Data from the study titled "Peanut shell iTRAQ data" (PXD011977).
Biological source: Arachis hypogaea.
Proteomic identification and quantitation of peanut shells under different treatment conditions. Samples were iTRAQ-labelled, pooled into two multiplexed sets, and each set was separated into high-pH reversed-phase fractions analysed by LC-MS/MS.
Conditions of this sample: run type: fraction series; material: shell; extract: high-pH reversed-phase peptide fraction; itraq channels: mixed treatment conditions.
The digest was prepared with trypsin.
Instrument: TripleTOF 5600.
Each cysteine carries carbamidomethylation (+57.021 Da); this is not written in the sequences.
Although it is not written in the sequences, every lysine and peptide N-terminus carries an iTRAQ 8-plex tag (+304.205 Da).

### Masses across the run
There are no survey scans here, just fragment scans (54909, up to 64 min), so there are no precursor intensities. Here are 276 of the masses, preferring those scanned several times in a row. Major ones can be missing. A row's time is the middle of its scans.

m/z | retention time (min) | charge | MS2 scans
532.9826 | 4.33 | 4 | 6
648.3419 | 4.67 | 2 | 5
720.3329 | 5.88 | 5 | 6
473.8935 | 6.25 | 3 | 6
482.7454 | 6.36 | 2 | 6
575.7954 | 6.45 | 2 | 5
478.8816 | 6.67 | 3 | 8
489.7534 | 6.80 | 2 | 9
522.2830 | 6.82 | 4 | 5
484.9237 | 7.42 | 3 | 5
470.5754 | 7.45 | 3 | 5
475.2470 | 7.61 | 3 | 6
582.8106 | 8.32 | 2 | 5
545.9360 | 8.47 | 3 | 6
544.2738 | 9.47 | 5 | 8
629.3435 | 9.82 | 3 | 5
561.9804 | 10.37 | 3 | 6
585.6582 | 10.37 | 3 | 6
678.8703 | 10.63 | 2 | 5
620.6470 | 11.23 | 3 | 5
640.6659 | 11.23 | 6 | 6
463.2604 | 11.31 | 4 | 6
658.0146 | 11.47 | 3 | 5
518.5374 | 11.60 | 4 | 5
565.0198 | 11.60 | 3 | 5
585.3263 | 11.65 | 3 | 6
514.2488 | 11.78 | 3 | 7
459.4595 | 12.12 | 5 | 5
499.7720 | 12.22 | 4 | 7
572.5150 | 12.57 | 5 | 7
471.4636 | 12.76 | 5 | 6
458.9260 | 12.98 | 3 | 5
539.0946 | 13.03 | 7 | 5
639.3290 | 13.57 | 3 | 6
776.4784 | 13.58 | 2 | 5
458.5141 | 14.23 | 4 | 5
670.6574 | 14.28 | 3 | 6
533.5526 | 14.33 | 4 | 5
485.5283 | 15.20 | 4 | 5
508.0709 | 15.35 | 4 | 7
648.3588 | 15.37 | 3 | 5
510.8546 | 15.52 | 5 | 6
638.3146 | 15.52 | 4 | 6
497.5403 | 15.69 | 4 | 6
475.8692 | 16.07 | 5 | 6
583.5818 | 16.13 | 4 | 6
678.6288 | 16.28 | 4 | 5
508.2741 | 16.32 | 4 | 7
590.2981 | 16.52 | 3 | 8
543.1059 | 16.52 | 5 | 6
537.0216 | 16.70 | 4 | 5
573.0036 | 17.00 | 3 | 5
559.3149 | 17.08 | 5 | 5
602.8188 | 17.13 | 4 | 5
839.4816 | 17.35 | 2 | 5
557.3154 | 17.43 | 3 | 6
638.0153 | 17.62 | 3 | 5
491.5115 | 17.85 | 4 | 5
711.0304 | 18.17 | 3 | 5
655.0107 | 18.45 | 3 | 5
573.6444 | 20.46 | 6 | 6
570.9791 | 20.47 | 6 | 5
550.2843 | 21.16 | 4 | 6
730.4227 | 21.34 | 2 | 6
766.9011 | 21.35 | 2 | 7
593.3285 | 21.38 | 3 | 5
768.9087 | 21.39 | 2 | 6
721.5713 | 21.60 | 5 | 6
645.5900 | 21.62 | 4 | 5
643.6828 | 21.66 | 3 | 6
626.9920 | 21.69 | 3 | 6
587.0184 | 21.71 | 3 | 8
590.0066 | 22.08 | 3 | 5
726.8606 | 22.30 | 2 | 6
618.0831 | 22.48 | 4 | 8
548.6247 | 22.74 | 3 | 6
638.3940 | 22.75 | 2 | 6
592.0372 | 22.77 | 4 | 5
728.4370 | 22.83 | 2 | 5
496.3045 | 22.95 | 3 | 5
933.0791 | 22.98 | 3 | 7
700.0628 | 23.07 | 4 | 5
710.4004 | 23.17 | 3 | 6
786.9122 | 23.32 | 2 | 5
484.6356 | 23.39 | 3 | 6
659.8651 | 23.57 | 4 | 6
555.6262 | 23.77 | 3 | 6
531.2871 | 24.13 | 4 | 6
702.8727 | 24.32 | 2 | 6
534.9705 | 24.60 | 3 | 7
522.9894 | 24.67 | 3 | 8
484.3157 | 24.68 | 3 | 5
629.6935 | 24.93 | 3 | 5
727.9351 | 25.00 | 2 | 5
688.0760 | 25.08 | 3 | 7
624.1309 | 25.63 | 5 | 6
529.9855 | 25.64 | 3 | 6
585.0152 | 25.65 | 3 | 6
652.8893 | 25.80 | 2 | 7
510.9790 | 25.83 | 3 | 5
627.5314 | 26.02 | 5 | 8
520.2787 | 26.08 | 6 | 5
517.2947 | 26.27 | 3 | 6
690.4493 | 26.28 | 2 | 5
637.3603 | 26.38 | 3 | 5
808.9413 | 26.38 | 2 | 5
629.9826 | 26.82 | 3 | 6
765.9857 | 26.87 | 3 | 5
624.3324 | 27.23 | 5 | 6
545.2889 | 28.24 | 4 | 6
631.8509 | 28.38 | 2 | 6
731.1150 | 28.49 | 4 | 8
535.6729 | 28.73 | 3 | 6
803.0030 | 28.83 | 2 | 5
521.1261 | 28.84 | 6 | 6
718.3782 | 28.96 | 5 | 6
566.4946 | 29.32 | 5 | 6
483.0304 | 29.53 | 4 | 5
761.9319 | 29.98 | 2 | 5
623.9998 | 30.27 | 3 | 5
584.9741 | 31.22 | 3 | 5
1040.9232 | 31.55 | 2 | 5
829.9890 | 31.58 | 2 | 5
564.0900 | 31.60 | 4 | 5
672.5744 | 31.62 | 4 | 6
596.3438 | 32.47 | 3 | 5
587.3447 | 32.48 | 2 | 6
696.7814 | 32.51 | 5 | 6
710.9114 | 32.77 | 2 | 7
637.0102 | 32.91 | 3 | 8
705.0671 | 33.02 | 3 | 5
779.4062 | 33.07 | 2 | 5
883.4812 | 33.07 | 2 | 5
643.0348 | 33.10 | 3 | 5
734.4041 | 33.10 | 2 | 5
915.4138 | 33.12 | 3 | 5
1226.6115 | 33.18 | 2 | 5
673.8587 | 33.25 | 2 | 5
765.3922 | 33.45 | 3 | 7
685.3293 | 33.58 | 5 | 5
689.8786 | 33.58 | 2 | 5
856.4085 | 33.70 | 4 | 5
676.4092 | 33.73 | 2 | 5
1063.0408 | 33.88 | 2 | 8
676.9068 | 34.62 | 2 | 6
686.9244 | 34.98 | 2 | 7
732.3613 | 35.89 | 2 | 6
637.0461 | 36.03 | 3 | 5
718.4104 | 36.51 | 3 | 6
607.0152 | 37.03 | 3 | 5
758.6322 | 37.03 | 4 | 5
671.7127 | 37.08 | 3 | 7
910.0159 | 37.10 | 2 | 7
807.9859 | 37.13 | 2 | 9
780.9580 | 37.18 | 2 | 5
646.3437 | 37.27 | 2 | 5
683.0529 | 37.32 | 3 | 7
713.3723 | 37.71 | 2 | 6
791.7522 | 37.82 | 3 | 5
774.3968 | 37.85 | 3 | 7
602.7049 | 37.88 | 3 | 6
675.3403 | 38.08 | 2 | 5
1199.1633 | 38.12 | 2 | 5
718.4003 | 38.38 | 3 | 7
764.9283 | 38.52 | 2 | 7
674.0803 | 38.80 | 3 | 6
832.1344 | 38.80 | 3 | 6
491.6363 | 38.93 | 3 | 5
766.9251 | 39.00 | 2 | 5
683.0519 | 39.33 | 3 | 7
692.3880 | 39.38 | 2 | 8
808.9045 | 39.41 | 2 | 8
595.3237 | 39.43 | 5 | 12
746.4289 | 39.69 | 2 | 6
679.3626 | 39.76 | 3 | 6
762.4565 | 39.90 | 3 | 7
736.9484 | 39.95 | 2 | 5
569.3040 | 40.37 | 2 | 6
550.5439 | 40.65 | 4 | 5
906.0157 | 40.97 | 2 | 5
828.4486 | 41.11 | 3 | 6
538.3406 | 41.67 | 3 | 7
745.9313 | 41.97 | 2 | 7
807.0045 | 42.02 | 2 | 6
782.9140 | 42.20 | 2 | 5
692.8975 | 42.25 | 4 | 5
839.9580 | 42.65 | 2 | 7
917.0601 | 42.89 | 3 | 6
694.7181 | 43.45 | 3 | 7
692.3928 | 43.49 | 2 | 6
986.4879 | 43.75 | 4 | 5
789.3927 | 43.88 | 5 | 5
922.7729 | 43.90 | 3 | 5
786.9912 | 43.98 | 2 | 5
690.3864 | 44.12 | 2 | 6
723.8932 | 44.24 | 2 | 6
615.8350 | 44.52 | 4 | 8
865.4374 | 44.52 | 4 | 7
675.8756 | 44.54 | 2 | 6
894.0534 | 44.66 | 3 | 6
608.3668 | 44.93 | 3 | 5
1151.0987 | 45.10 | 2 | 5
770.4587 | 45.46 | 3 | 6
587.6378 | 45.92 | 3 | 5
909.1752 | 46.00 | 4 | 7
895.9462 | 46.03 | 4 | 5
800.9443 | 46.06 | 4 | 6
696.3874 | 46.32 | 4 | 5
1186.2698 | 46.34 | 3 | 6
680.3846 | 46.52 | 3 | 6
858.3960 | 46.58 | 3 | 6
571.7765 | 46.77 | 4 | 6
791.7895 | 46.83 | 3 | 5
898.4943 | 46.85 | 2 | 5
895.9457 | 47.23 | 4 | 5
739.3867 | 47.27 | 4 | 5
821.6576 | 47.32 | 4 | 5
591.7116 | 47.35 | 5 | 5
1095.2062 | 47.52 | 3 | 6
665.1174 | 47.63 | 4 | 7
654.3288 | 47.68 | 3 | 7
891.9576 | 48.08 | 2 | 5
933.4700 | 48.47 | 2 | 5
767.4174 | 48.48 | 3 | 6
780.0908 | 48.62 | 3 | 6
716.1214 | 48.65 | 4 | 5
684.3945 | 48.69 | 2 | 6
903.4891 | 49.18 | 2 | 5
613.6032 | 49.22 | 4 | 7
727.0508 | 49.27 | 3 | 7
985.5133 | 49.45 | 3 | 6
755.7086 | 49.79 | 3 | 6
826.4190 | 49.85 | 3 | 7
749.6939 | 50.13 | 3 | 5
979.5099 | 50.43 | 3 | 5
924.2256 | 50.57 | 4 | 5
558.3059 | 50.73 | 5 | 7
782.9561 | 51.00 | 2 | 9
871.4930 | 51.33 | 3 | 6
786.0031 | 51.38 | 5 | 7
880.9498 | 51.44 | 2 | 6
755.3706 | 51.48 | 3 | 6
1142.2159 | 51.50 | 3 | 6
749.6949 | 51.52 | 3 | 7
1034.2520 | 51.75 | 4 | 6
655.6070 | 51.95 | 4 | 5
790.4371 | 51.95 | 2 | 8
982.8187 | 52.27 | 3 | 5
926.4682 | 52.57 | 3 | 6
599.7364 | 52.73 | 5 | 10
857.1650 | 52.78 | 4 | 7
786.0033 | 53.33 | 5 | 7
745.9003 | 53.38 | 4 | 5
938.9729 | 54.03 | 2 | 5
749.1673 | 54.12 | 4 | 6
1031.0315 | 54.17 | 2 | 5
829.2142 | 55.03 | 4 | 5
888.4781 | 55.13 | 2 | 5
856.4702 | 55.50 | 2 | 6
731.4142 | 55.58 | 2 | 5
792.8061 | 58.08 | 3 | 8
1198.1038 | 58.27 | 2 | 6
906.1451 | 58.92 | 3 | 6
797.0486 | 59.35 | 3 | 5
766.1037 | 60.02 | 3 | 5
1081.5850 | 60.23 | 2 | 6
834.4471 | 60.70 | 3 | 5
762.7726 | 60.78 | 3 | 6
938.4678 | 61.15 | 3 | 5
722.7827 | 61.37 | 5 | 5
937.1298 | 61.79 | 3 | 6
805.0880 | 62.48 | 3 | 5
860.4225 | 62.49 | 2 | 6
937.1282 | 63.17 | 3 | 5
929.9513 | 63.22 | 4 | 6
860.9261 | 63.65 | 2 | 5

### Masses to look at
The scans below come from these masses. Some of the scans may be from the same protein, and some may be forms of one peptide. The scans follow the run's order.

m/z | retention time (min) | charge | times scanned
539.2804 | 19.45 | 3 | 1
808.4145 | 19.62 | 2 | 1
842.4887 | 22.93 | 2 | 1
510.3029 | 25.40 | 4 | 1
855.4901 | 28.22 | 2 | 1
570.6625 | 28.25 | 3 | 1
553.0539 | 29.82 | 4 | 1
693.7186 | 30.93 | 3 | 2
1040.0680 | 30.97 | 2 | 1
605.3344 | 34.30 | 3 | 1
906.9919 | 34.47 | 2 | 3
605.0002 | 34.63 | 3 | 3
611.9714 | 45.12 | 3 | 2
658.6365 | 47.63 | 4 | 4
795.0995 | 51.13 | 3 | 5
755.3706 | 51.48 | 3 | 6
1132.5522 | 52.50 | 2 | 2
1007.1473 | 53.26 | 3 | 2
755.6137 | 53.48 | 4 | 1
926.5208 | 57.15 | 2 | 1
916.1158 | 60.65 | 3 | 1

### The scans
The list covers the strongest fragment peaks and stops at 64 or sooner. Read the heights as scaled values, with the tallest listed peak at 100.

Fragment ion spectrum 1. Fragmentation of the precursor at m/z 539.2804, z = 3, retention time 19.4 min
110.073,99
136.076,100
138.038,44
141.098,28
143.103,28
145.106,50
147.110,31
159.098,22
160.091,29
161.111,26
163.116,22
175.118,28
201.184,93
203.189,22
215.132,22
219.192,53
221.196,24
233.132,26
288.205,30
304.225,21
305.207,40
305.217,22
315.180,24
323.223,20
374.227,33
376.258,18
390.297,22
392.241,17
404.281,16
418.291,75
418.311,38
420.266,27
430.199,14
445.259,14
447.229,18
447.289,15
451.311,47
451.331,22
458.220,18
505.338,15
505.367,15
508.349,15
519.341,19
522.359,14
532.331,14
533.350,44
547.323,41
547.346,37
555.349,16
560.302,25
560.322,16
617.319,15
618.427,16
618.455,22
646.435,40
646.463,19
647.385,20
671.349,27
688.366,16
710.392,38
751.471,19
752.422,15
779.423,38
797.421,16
Best candidate: IEYSMQLNASR
Conf.: 0.99
Close rivals: none in contention
Source protein: V-type proton ATPase subunit E (Ahy_B09g095480, A0A444XE77)
Labelled peaks:
- imm(Y), 136.076
- y1, 175.118
- y3-H2O, 315.180
- a1, 390.297
- b1, 418.291
- y4-NH3, 430.199
- y4, 447.229
- a2, 519.341
- b2, 547.346
- y5, 560.322
- y6-NH3, 671.349
- y6, 688.366
- b3, 710.392
- b4-H2O, 779.423
- b4, 797.421

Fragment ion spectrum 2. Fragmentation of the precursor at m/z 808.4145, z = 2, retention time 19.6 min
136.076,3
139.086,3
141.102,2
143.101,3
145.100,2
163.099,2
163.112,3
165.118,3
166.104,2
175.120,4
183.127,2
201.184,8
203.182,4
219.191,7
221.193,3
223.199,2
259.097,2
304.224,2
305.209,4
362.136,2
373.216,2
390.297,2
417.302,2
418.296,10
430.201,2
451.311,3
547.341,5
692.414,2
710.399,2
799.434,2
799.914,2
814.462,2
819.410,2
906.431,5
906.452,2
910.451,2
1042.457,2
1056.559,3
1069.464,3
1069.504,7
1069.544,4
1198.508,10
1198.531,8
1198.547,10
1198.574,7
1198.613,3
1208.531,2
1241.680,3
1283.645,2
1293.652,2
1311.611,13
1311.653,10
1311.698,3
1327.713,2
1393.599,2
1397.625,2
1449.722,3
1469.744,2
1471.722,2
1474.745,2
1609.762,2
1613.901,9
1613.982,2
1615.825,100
Same neutral mass as scan 1, at another charge and at about the same time. The peaks in common include scan 1's b1, b2, b3 and y1.
Best candidate: IEYSMQLNASR
Conf.: 0.99
Close rivals: none in contention
Source protein: V-type proton ATPase subunit E (Ahy_B09g095480, A0A444XE77)
Labelled peaks:
- imm(Y), 136.076
- y1, 175.120
- tag ion, 305.209
- a1, 390.297
- b1, 418.296
- y4-NH3, 430.201
- b2, 547.341
- b3, 710.399
- prec-NH3²⁺, 799.914
- y7, 819.410
- y8, 906.452
- b5-H2O, 910.451
- y9, 1069.504
- y10, 1198.547
- b8, 1283.645
- prec, 1615.825

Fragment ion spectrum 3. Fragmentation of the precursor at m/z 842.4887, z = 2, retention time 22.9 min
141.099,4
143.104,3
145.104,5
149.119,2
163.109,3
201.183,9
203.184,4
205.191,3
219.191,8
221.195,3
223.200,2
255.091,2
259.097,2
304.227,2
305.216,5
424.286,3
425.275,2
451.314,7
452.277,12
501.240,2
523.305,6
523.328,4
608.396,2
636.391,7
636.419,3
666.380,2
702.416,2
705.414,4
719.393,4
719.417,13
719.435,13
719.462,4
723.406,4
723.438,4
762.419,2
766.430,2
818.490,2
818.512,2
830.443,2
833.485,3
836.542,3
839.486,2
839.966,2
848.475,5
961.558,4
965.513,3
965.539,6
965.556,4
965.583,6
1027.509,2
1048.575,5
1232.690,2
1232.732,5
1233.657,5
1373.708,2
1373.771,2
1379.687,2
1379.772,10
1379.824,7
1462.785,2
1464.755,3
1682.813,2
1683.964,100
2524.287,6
Best candidate: FALSIEPGNK
Conf.: 0.99
Close rivals: none in contention
Source protein: hydroxyacylglutathione hydrolase (Ahy_B08g094318, A0A444Y8H8)
Labelled peaks:
- a1, 424.286
- y1, 451.314
- b1, 452.277
- b2, 523.328
- a3, 608.396
- b3, 636.391
- y4-NH3, 702.416
- b4-H2O, 705.414
- y4, 719.435
- b4, 723.438
- b5-H2O, 818.512
- prec-H2O²⁺, 833.485
- y5, 848.475
- y6, 961.558
- b6, 965.556
- y7, 1048.575
- y9, 1232.732
- b9, 1233.657

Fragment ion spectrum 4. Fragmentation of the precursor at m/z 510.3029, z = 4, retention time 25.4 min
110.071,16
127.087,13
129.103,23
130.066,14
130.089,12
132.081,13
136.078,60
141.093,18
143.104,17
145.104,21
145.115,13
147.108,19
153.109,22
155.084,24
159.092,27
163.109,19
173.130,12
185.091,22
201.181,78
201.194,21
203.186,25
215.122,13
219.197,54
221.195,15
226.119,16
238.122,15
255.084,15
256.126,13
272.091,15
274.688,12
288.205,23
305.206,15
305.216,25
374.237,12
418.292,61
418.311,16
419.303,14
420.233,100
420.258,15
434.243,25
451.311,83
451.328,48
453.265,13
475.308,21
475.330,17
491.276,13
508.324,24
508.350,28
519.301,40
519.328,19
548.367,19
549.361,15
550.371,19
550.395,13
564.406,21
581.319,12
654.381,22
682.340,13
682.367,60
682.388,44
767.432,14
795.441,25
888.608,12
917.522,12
Best candidate: LSQLTNDEVLGLK
Conf.: 0.50
Close rivals: none in contention
Source protein: Histidinol dehydrogenase, chloroplastic (Ahy_B04g069882, A0A444ZDW2), if the peptide is right
Labelled peaks:
- b1, 418.292
- y1, 451.311
- y2, 564.406
- y11²⁺, 767.432

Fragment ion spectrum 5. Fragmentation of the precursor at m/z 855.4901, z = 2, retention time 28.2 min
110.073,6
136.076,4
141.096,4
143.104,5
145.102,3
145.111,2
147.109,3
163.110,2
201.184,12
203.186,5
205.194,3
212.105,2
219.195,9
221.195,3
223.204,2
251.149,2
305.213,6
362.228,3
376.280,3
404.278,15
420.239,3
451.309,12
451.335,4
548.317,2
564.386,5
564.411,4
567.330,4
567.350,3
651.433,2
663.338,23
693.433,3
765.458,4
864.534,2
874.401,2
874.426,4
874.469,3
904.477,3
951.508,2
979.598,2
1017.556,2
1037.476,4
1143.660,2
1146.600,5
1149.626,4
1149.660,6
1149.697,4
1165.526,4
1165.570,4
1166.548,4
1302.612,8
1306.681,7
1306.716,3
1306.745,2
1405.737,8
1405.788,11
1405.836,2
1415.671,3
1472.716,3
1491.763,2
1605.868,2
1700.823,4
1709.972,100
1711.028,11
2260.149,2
Best candidate: VYSSYLELK
Conf.: 0.90
Close rivals: none in contention
Source protein: Aconitate hydratase (Ahy_Scaffold1g107159, A0A444WUR2)
Labelled peaks:
- imm(Y), 136.076
- tag ion, 305.213
- a1, 376.280
- b1, 404.278
- y1, 451.309
- y2, 564.411
- b2, 567.350
- y3, 693.433
- b5, 904.477
- b6, 1017.556
- y7, 1143.660
- b7, 1146.600
- y8, 1306.716

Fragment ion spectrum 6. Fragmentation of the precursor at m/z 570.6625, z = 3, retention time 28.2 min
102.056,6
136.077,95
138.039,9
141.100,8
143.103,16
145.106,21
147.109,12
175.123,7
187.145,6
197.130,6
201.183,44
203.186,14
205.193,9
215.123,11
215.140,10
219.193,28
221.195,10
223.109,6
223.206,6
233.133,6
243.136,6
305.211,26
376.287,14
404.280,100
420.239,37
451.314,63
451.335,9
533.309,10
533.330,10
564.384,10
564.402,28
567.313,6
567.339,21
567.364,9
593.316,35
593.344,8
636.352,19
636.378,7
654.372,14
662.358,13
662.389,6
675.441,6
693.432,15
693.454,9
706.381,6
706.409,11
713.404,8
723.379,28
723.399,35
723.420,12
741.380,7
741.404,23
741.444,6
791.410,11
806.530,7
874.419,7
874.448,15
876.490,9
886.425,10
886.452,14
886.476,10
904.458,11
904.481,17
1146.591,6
Same neutral mass as scan 5, in a different charge state and at about the same time. Shared peaks include that scan's b1, b2, b5, b7, y1 and y2.
Best candidate: VYSSYLELK
Conf.: 0.99
Close rivals: none in contention
Source protein: Aconitate hydratase (Ahy_Scaffold1g107159, A0A444WUR2)
Labelled peaks:
- imm(Y), 136.077
- tag ion, 305.211
- a1, 376.287
- b1, 404.280
- y1, 451.314
- y2, 564.402
- b2, 567.339
- b3-H2O, 636.378
- b3, 654.372
- y3-H2O, 675.441
- y3, 693.454
- b4-H2O, 723.399
- b4, 741.404
- y4, 806.530
- b5-H2O, 886.452
- b5, 904.481
- b7, 1146.591

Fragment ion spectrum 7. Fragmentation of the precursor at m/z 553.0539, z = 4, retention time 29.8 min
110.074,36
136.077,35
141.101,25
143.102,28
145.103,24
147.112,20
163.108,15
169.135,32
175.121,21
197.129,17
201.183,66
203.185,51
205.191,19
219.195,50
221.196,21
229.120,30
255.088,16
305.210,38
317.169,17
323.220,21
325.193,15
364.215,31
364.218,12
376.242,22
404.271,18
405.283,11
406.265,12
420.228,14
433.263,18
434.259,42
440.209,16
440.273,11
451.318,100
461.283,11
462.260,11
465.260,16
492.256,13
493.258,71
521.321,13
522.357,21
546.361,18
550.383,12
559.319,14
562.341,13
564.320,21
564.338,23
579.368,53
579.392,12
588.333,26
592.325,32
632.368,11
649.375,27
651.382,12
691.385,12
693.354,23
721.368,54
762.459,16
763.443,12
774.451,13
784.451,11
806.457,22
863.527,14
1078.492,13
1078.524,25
Best candidate: none found

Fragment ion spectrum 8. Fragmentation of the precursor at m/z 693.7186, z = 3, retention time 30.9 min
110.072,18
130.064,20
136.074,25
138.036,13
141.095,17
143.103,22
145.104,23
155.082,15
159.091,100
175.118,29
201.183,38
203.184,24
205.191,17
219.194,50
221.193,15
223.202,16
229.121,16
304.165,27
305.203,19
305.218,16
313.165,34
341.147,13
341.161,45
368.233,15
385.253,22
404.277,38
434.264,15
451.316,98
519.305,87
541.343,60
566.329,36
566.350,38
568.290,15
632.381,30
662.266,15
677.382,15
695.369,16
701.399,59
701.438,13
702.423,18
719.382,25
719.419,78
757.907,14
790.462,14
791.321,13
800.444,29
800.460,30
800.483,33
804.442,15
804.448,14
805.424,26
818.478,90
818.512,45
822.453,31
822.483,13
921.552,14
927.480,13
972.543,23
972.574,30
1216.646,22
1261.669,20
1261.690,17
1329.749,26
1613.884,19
Best candidate: VDLSVPGWVQQDK
Conf.: 0.99
Close rivals: none in contention
Source protein: J domain-containing protein (Ahy_B07g086431, A0A444Y9P8)
Labelled peaks:
- imm(W), 159.091
- internal PGW, 341.161
- b1, 404.277
- y1, 451.316
- b2, 519.305
- y2, 566.350
- b3, 632.381
- y3-NH3, 677.382
- b4-H2O, 701.399
- b4, 719.419
- b5-H2O, 800.483
- y4-H2O, 804.448
- y4-NH3, 805.424
- b5, 818.478
- y4, 822.453
- b7, 972.574
- y8, 1261.690

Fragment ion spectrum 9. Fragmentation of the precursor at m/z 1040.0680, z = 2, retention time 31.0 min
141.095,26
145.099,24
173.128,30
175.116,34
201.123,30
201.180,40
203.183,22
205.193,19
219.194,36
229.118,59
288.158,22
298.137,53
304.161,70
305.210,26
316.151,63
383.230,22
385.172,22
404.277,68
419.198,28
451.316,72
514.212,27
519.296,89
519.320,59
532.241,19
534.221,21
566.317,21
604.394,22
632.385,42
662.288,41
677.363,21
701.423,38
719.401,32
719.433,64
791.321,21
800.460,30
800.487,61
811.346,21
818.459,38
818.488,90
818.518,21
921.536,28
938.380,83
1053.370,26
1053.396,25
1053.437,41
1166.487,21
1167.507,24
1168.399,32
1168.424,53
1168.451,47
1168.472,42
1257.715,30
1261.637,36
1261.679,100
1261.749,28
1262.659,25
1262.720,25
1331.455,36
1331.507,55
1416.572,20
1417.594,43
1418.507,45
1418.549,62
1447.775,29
The same neutral mass as scan 8, in a different charge state and at about the same time. The peaks in common include that scan's b1, b2, b3, b4, b5, y1 and y8.
Best candidate: VDLSVPGWVQQDK
Conf.: 0.99
Close rivals: none in contention
Source protein: J domain-containing protein (Ahy_B07g086431, A0A444Y9P8)
Labelled peaks:
- internal DLS-H2O, 298.137
- tag ion, 305.210
- internal DLS, 316.151
- b1, 404.277
- y1, 451.316
- b2, 519.296
- a3, 604.394
- b3, 632.385
- y3-NH3, 677.363
- b4-H2O, 701.423
- b4, 719.433
- b5-H2O, 800.487
- b5, 818.488
- y5, 921.536
- b9, 1257.715
- y8, 1261.679
- y10, 1447.775

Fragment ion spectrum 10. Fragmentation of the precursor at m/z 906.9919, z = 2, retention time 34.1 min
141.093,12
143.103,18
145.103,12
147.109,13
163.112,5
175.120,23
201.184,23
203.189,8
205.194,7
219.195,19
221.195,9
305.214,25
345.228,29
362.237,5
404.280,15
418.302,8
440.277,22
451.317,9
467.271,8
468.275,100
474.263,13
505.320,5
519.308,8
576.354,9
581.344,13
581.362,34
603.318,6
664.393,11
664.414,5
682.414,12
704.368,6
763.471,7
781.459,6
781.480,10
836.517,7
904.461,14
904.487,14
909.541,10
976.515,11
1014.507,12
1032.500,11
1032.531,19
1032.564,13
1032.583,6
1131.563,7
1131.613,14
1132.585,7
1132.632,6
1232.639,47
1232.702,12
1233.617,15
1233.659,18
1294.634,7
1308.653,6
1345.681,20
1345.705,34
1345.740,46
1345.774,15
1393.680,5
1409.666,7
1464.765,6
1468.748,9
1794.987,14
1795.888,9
Best candidate: YITVQSLTEEGLR
Conf.: 0.99
Close rivals: none in contention
Source protein: Histidinol dehydrogenase, chloroplastic (Ahy_B04g069882, A0A444ZDW2)
Labelled peaks:
- y1, 175.120
- tag ion, 305.214
- y3, 345.228
- a1, 440.277
- b1, 468.275
- y4, 474.263
- b2, 581.362
- y5, 603.318
- b3-H2O, 664.393
- b3, 682.414
- y6, 704.368
- b4-H2O, 763.471
- b4, 781.480
- y8, 904.461
- b5, 909.541
- y9-H2O, 1014.507
- y9, 1032.531
- y10, 1131.613
- y11, 1232.639
- y12, 1345.740

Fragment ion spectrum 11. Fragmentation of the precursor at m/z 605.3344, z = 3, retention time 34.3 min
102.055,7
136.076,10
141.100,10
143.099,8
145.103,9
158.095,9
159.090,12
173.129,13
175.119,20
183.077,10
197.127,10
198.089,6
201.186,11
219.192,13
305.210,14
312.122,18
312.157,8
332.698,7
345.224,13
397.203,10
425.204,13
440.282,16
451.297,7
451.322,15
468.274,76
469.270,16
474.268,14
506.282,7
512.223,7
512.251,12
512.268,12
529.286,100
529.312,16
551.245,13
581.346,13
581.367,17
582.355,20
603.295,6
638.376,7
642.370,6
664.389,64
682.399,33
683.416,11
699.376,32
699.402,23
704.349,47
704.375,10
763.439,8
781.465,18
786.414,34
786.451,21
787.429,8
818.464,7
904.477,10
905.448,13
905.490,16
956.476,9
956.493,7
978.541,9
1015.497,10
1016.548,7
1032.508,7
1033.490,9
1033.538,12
Best candidate: YITVQSLTEEGLR with an M+1 precursor
Conf.: 0.99
Close rivals: none in contention
Source protein: Histidinol dehydrogenase, chloroplastic (Ahy_B04g069882, A0A444ZDW2)
Labelled peaks:
- imm(E), 102.055
- imm(Y), 136.076
- y1-NH3, 158.095
- y1, 175.119
- tag ion, 305.210
- y3, 345.224
- a1, 440.282
- b1, 468.274
- y4, 474.268
- b2, 581.367
- b3-H2O, 664.389
- b3, 682.399
- y6, 704.349
- b4, 781.465
- y8, 904.477
- b6-H2O, 978.541
- y9-NH3, 1015.497

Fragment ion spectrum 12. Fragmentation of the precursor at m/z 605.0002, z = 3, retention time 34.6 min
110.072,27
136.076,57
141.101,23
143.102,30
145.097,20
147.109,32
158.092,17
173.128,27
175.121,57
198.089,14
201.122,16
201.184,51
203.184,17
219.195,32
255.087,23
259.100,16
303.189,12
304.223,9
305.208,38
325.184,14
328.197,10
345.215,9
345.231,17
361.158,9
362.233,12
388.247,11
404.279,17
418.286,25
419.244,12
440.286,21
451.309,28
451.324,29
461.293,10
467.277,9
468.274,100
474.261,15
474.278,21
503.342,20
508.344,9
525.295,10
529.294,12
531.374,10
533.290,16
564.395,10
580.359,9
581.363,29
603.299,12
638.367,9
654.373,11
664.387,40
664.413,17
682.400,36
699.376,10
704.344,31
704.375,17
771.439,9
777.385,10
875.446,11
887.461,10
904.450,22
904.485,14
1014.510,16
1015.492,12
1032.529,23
Same neutral mass as scan 10, in a different charge state. Shared peaks include that scan's b1, b2, b3, y1, y3, y4 and y9.
Best candidate: YITVQSLTEEGLR
Conf.: 0.99
Close rivals: none in contention
Source protein: Histidinol dehydrogenase, chloroplastic (Ahy_B04g069882, A0A444ZDW2)
Labelled peaks:
- imm(Y), 136.076
- y1-NH3, 158.092
- y1, 175.121
- y3-NH3, 328.197
- y3, 345.231
- a1, 440.286
- b1, 468.274
- y4, 474.261
- b2, 581.363
- y5, 603.299
- b3-H2O, 664.387
- b3, 682.400
- y6, 704.344
- y8-NH3, 887.461
- y8, 904.485
- y9-H2O, 1014.510
- y9-NH3, 1015.492
- y9, 1032.529

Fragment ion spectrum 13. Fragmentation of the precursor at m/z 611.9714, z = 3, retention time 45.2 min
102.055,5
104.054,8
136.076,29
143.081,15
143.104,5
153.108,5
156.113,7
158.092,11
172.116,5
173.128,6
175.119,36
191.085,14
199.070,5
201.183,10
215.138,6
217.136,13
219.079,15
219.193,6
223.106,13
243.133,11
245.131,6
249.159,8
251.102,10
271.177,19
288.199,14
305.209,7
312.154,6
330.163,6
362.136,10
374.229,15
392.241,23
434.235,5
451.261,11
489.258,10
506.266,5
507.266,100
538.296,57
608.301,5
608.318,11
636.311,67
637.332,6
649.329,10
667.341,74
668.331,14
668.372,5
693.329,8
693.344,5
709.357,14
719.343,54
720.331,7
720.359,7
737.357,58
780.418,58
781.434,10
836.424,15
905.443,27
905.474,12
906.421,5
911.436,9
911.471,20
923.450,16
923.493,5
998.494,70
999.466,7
Best candidate: SDETVSMIESYLR
Conf.: 0.99
Close rivals: none in contention
Source protein: Aconitate hydratase (Ahy_Scaffold1g107159, A0A444WUR2)
Labelled peaks:
- imm(E), 102.055
- imm(M), 104.054
- imm(Y), 136.076
- y1-NH3, 158.092
- y1, 175.119
- internal SM-CO, 191.085
- internal IE-CO, 215.138
- internal MI-CO, 217.136
- internal SM, 219.079
- internal SY-CO, 223.106
- internal IE, 243.133
- internal MI, 245.131
- internal SY, 251.102
- y2-NH3, 271.177
- y2, 288.199
- tag ion, 305.209
- internal ETV-H2O, 312.154
- internal ETV, 330.163
- b1, 392.241
- y3-NH3, 434.235
- y3, 451.261
- b2-H2O, 489.258
- b2, 507.266
- y4, 538.296
- a3, 608.318
- b3, 636.311
- y5-H2O, 649.329
- y5, 667.341
- a4, 709.357
- b4-H2O, 719.343
- b4, 737.357
- y6, 780.418
- b5, 836.424
- b6-H2O, 905.443
- y7, 911.471
- b6, 923.450
- y8, 998.494

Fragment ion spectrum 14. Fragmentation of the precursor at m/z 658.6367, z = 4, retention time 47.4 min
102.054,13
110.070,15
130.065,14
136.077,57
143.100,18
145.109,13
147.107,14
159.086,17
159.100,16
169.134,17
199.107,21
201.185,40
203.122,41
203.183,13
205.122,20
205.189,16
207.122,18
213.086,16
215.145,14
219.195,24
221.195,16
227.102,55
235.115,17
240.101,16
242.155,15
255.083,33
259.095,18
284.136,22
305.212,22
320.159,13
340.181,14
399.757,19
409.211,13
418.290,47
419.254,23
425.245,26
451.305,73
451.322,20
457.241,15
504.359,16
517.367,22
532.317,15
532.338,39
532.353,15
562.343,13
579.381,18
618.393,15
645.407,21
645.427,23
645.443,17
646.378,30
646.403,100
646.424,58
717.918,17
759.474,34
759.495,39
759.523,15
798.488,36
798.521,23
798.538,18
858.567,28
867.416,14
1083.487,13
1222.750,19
Best candidate: LVEIVPELPDPVLDPHIK
Conf.: 0.99
Close rivals: none in contention
Source protein: Histidinol dehydrogenase, chloroplastic (Ahy_B04g069882, A0A444ZDW2)
Labelled peaks:
- imm(E), 102.054
- imm(H), 110.070
- tag ion, 305.212
- y4²⁺, 399.757
- internal PDPV, 409.211
- b1, 418.290
- y1, 451.322
- b2, 517.367
- b3, 646.403
- y10²⁺, 717.918
- b4, 759.495
- y4, 798.521
- b5, 858.567
- y8, 1222.750

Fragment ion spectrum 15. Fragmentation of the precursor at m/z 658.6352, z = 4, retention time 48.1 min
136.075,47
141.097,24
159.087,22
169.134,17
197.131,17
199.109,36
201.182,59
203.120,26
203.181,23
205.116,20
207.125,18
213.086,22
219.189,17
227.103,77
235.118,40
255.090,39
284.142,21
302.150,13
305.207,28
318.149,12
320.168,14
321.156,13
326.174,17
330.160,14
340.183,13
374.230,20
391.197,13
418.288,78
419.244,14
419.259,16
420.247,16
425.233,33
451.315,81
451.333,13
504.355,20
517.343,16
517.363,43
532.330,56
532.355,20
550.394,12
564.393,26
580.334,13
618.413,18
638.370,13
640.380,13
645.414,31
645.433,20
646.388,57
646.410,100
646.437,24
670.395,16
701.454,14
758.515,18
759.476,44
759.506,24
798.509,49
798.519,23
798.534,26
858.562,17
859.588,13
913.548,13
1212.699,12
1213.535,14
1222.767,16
Same precursor as scan 14. Recurring here: scan 14's b1, b2, b3, b4, b5, y1, y4 and y8.
Best candidate: LVEIVPELPDPVLDPHIK
Conf.: 0.99
Close rivals: none in contention
Source protein: Histidinol dehydrogenase, chloroplastic (Ahy_B04g069882, A0A444ZDW2)
Labelled peaks:
- internal VPE, 326.174
- b1, 418.288
- y1, 451.315
- b2, 517.363
- y2, 564.393
- a3, 618.413
- b3, 646.410
- y3, 701.454
- b4, 759.506
- y4, 798.519
- b5, 858.562
- y5, 913.548
- y8, 1222.767

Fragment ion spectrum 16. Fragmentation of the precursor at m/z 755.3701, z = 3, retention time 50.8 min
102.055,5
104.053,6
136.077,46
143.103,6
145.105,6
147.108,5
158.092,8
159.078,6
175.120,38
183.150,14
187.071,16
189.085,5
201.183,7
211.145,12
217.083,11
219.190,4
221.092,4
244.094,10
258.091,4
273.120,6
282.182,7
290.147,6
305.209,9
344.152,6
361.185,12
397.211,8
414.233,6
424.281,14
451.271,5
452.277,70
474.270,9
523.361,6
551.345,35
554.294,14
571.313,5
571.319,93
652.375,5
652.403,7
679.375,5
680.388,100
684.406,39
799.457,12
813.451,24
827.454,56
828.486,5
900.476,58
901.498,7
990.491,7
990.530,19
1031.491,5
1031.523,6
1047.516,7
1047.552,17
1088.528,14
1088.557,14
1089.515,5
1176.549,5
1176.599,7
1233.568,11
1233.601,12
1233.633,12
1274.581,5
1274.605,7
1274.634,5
Best candidate: FVEFYGEGMSELPLADR
Conf.: 0.99
Close rivals: none in contention
Source protein: Aconitate hydratase (Ahy_Scaffold1g107159, A0A444WUR2)
Labelled peaks:
- imm(E), 102.055
- imm(M), 104.053
- imm(Y), 136.077
- y1-NH3, 158.092
- internal GE-CO, 159.078
- y1, 175.120
- internal LP-CO, 183.150
- internal GE, 187.071
- internal LP, 211.145
- internal SE, 217.083
- internal YG, 221.092
- internal GEG, 244.094
- y2-NH3, 273.120
- internal PLA, 282.182
- y2, 290.147
- y3-NH3, 344.152
- y3, 361.185
- internal PLAD, 397.211
- a1, 424.281
- b1, 452.277
- y4, 474.270
- a2, 523.361
- b2, 551.345
- y5-NH3, 554.294
- y5, 571.319
- a3, 652.403
- b3, 680.388
- y6, 684.406
- y7, 813.451
- b4, 827.454
- y8, 900.476
- b5, 990.530
- y9, 1031.523
- b6, 1047.552
- y10, 1088.528
- b7, 1176.599
- b8, 1233.601
- y12, 1274.605

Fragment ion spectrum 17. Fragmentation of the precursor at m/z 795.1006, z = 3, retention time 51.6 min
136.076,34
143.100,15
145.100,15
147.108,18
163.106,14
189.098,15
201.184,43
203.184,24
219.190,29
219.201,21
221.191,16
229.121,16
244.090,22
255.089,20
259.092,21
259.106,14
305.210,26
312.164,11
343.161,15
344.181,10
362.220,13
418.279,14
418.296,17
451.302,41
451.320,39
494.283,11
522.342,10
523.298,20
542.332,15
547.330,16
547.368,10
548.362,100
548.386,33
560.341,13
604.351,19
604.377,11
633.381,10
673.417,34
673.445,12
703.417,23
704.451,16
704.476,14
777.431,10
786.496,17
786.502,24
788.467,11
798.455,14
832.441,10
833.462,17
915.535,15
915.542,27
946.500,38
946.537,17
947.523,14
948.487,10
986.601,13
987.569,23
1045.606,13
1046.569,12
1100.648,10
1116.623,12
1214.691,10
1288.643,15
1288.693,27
Best candidate: IEGVENVAGDMFLGVPK
Conf.: 0.99
Close rivals: none in contention
Source protein: O-methyltransferase domain-containing protein (Ahy_B01g053539, A0A445ARY4)
Labelled peaks:
- internal AGD, 244.090
- tag ion, 305.210
- b1, 418.296
- b2, 547.330
- y2, 548.362
- b3, 604.351
- b4, 703.417
- y4, 704.451
- b6, 946.500
- b10, 1288.643

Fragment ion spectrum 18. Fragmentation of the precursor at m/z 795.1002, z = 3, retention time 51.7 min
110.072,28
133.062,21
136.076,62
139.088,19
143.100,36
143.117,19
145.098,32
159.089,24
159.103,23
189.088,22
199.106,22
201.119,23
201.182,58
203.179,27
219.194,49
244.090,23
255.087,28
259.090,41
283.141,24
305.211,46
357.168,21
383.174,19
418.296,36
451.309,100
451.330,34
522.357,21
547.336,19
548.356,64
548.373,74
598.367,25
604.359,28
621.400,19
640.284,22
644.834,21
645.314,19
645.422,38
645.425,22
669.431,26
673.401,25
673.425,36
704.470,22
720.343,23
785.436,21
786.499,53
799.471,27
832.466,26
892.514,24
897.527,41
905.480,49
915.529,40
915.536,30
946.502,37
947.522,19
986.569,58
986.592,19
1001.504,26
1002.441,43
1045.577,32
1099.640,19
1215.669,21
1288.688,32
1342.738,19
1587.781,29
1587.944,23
The same precursor as scan 17 and at about the same time. Recurring here: scan 17's b1, b2, b3, b6 and y2.
Best candidate: IEGVENVAGDMFLGVPK
Conf.: 0.99
Close rivals: none in contention
Source protein: O-methyltransferase domain-containing protein (Ahy_B01g053539, A0A445ARY4)
Labelled peaks:
- tag ion, 305.211
- b1, 418.296
- b2, 547.336
- y2, 548.373
- b3, 604.359
- y4, 704.470
- b5, 832.466
- b6, 946.502
- b7, 1045.577
- b10, 1288.688

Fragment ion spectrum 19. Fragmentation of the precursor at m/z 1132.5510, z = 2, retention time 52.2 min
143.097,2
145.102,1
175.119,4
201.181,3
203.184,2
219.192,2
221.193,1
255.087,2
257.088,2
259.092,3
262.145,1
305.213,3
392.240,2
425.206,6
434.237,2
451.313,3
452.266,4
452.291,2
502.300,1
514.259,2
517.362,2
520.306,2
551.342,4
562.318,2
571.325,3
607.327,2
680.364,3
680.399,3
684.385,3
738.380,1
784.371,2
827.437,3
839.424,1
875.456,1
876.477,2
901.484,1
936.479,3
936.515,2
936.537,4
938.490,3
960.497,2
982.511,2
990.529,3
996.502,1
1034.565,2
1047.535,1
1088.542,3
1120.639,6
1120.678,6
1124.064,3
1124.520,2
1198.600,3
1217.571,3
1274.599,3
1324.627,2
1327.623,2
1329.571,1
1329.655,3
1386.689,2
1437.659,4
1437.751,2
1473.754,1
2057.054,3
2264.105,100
The same neutral mass as scan 16, at another charge. The peaks in common include that scan's b2, b3, b5, b6, y1, y5, y10 and y12.
Best candidate: FVEFYGEGMSELPLADR
Conf.: 0.90
Close rivals: none in contention
Source protein: Aconitate hydratase (Ahy_Scaffold1g107159, A0A444WUR2)
Labelled peaks:
- y1, 175.119
- tag ion, 305.213
- b2, 551.342
- y5, 571.325
- b3, 680.399
- y14-NH3²⁺, 784.371
- b5, 990.529
- b6, 1047.535
- y10, 1088.542
- prec-NH3²⁺, 1124.064
- y11, 1217.571
- y12, 1274.599
- y13, 1437.659
- prec, 2264.105
Probable co-eluting peptide: SQSMTVEFDGILLDYSR, charge 2, m/z 1133.05; its peaks: b2 520.306, b4 738.380, b5 839.424, y8 936.515, b6 938.490, y10 1198.600

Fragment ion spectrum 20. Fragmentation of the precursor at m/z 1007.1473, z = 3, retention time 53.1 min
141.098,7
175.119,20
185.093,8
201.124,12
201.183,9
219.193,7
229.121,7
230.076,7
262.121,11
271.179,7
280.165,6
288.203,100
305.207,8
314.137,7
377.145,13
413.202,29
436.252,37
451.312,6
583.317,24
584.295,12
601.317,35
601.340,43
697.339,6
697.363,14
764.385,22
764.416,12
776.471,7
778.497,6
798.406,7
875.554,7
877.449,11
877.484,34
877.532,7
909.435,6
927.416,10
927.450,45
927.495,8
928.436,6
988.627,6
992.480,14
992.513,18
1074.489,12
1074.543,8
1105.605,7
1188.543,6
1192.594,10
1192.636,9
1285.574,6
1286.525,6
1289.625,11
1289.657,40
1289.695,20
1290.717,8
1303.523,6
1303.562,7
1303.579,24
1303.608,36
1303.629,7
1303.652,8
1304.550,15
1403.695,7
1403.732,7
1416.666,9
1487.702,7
Best candidate: MFNTEFNDIAENPSLDLYPTDLR
Conf.: 0.99
Close rivals: none in contention
Source protein: GST C-terminal domain-containing protein (Ahy_B04g070758, A0A444ZJ26)
Labelled peaks:
- y1, 175.119
- internal PS, 185.093
- internal SL, 201.124
- internal ND, 230.076
- y2-NH3, 271.179
- y2, 288.203
- internal FND, 377.145
- internal PSLD, 413.202
- b1, 436.252
- b2, 583.317
- y5-NH3, 584.295
- y5, 601.340
- b3, 697.363
- y6, 764.385
- b4, 798.406
- y7, 877.484
- b5-H2O, 909.435
- b5, 927.450
- y8, 992.513
- b6, 1074.543
- y9, 1105.605
- b7, 1188.543
- y10, 1192.636
- b8-H2O, 1285.574
- y11, 1289.657
- b8, 1303.579
- y12, 1403.732
- b9, 1416.666
- b10, 1487.702

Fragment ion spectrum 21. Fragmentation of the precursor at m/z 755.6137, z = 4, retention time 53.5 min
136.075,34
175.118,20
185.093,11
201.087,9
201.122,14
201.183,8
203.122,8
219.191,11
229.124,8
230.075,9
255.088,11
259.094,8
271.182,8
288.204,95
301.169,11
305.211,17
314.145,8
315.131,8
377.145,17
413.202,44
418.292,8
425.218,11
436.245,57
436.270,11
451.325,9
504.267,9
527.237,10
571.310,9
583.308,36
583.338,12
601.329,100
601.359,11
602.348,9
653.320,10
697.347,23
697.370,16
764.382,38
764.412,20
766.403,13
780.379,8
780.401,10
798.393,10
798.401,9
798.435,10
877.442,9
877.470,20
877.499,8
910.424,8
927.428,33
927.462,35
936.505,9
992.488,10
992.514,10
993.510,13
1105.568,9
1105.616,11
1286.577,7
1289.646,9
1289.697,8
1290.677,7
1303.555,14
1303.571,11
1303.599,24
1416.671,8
The same neutral mass as scan 20, in a different charge state and at about the same time. The peaks in common include that scan's b8, b9, y1, y2, y5, y6, y7 and y8.
Best candidate: MFNTEFNDIAENPSLDLYPTDLR
Conf.: 0.99
Close rivals: none in contention
Source protein: GST C-terminal domain-containing protein (Ahy_B04g070758, A0A444ZJ26)
Labelled peaks:
- imm(Y), 136.075
- y1, 175.118
- internal PS, 185.093
- internal AE, 201.087
- internal SL, 201.122
- internal ND, 230.075
- y2, 288.204
- y5²⁺, 301.169
- tag ion, 305.211
- internal AEN, 315.131
- internal FND, 377.145
- internal PSLD, 413.202
- b1, 436.245
- y5, 601.329
- b3, 697.370
- y6, 764.382
- b4-H2O, 780.401
- b4, 798.401
- y7, 877.470
- b5-NH3, 910.424
- b5, 927.462
- y8, 992.514
- y9, 1105.568
- b8-NH3, 1286.577
- y11, 1289.697
- b8, 1303.599
- b9, 1416.671

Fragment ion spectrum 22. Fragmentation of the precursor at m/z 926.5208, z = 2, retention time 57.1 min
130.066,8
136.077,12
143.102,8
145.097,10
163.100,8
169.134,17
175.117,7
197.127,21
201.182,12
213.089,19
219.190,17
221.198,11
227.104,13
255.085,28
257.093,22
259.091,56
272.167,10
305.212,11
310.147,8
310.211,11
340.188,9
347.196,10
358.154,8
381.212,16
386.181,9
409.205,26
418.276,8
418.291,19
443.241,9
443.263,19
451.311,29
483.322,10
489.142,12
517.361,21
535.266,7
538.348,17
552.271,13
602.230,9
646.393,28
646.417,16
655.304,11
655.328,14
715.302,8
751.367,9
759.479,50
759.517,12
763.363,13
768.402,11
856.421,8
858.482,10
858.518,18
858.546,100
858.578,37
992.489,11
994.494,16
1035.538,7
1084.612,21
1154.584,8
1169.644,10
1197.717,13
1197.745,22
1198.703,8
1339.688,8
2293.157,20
Compared with scan 15, this peptide measures about 779.48 Da lighter. The peaks in common include scan 15's b1, b2 and b5.
Best candidate: LVEIVPELPDPVLD
Conf.: 0.99
Close rivals: none in contention
Source protein: Histidinol dehydrogenase, chloroplastic (Ahy_B04g069882, A0A444ZDW2)
Labelled peaks:
- internal IVP, 310.211
- internal PDPV, 409.205
- b1, 418.291
- y4, 443.241
- b2, 517.361
- b3, 646.393
- y6, 655.328
- b4, 759.479
- y7, 768.402
- b5, 858.546
- y9, 994.494
- b8, 1197.745

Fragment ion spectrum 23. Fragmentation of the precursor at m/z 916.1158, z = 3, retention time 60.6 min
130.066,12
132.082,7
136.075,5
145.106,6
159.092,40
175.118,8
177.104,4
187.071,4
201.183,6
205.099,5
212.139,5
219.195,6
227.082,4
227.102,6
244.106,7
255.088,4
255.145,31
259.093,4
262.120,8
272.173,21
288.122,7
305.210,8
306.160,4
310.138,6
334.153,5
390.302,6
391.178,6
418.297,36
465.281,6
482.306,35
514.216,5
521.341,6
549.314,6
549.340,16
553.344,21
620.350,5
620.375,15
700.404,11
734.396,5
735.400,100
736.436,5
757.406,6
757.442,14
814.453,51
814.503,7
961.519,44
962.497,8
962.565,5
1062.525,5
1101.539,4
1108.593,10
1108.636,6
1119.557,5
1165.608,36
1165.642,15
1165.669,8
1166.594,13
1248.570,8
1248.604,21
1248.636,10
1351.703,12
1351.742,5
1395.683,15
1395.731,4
Best candidate: LMADPETGEFWGFFGGFAPLPR
Conf.: 0.99
Close rivals: none in contention
Source protein: HP domain-containing protein (Ahy_A04g020442, A0A445DHR0)
Labelled peaks:
- imm(W), 159.092
- y1, 175.118
- internal AD, 187.071
- internal PE, 227.102
- internal WG, 244.106
- y2-NH3, 255.145
- internal FGG, 262.120
- y2, 272.173
- tag ion, 305.210
- internal FW-CO, 306.160
- internal FW, 334.153
- a1, 390.302
- internal FWG, 391.178
- b1, 418.297
- y4-NH3, 465.281
- y4, 482.306
- internal PETGE, 514.216
- a2, 521.341
- b2, 549.340
- y5, 553.344
- b3, 620.375
- y6, 700.404
- b4, 735.400
- y7, 757.442
- y8, 814.453
- y9, 961.519
- b7, 1062.525
- b8-H2O, 1101.539
- y10, 1108.593
- b8, 1119.557
- y11, 1165.608
- b9, 1248.604
- y12, 1351.703
- b10, 1395.683

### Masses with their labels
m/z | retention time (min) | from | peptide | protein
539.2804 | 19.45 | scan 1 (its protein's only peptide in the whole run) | IEYSMQLNASR | V-type proton ATPase subunit E (A0A444XE77) (rests on one peptide)
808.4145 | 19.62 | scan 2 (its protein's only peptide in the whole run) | IEYSMQLNASR | V-type proton ATPase subunit E (A0A444XE77) (rests on one peptide)
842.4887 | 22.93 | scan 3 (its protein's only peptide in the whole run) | FALSIEPGNK | hydroxyacylglutathione hydrolase (A0A444Y8H8) (rests on one peptide)
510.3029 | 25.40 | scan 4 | LSQLTNDEVLGLK (uncertain) | Histidinol dehydrogenase, chloroplastic (A0A444ZDW2), if the peptide is right
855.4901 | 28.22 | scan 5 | VYSSYLELK | Aconitate hydratase (A0A444WUR2)
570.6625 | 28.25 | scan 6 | VYSSYLELK | Aconitate hydratase (A0A444WUR2)
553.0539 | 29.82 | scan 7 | unlabelled | -
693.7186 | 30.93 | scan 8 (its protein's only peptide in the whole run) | VDLSVPGWVQQDK | J domain-containing protein (A0A444Y9P8) (rests on one peptide)
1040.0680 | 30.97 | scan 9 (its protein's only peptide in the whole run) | VDLSVPGWVQQDK | J domain-containing protein (A0A444Y9P8) (rests on one peptide)
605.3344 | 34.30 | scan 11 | YITVQSLTEEGLR with an M+1 precursor | Histidinol dehydrogenase, chloroplastic (A0A444ZDW2)
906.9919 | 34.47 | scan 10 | YITVQSLTEEGLR | Histidinol dehydrogenase, chloroplastic (A0A444ZDW2)
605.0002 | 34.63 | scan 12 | YITVQSLTEEGLR | Histidinol dehydrogenase, chloroplastic (A0A444ZDW2)
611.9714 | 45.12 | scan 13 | SDETVSMIESYLR | Aconitate hydratase (A0A444WUR2)
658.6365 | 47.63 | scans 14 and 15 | LVEIVPELPDPVLDPHIK | Histidinol dehydrogenase, chloroplastic (A0A444ZDW2)
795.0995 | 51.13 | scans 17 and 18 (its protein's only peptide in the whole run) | IEGVENVAGDMFLGVPK | O-methyltransferase domain-containing protein (A0A445ARY4) (rests on one peptide)
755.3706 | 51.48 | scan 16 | FVEFYGEGMSELPLADR | Aconitate hydratase (A0A444WUR2)
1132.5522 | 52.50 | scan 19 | FVEFYGEGMSELPLADR | Aconitate hydratase (A0A444WUR2)
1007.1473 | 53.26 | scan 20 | MFNTEFNDIAENPSLDLYPTDLR | GST C-terminal domain-containing protein (A0A444ZJ26)
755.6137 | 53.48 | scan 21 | MFNTEFNDIAENPSLDLYPTDLR | GST C-terminal domain-containing protein (A0A444ZJ26)
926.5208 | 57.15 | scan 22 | LVEIVPELPDPVLD | Histidinol dehydrogenase, chloroplastic (A0A444ZDW2)
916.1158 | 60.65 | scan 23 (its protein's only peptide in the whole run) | LMADPETGEFWGFFGGFAPLPR | HP domain-containing protein (A0A445DHR0) (rests on one peptide)

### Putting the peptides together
- Scans 5, 6, 13, 16 and 19: 3 peptides of Aconitate hydratase (Ahy_Scaffold1g107159, A0A444WUR2). These scans cover residues 283-299, 332-344 and 360-368 of its 610 residues.
- Scans 10, 11, 12, 14, 15 and 22: 3 peptides of Histidinol dehydrogenase, chloroplastic (Ahy_B04g069882, A0A444ZDW2). These scans cover residues 191-208 and 517-529 of its 565 residues. Scan 4 may belong here too.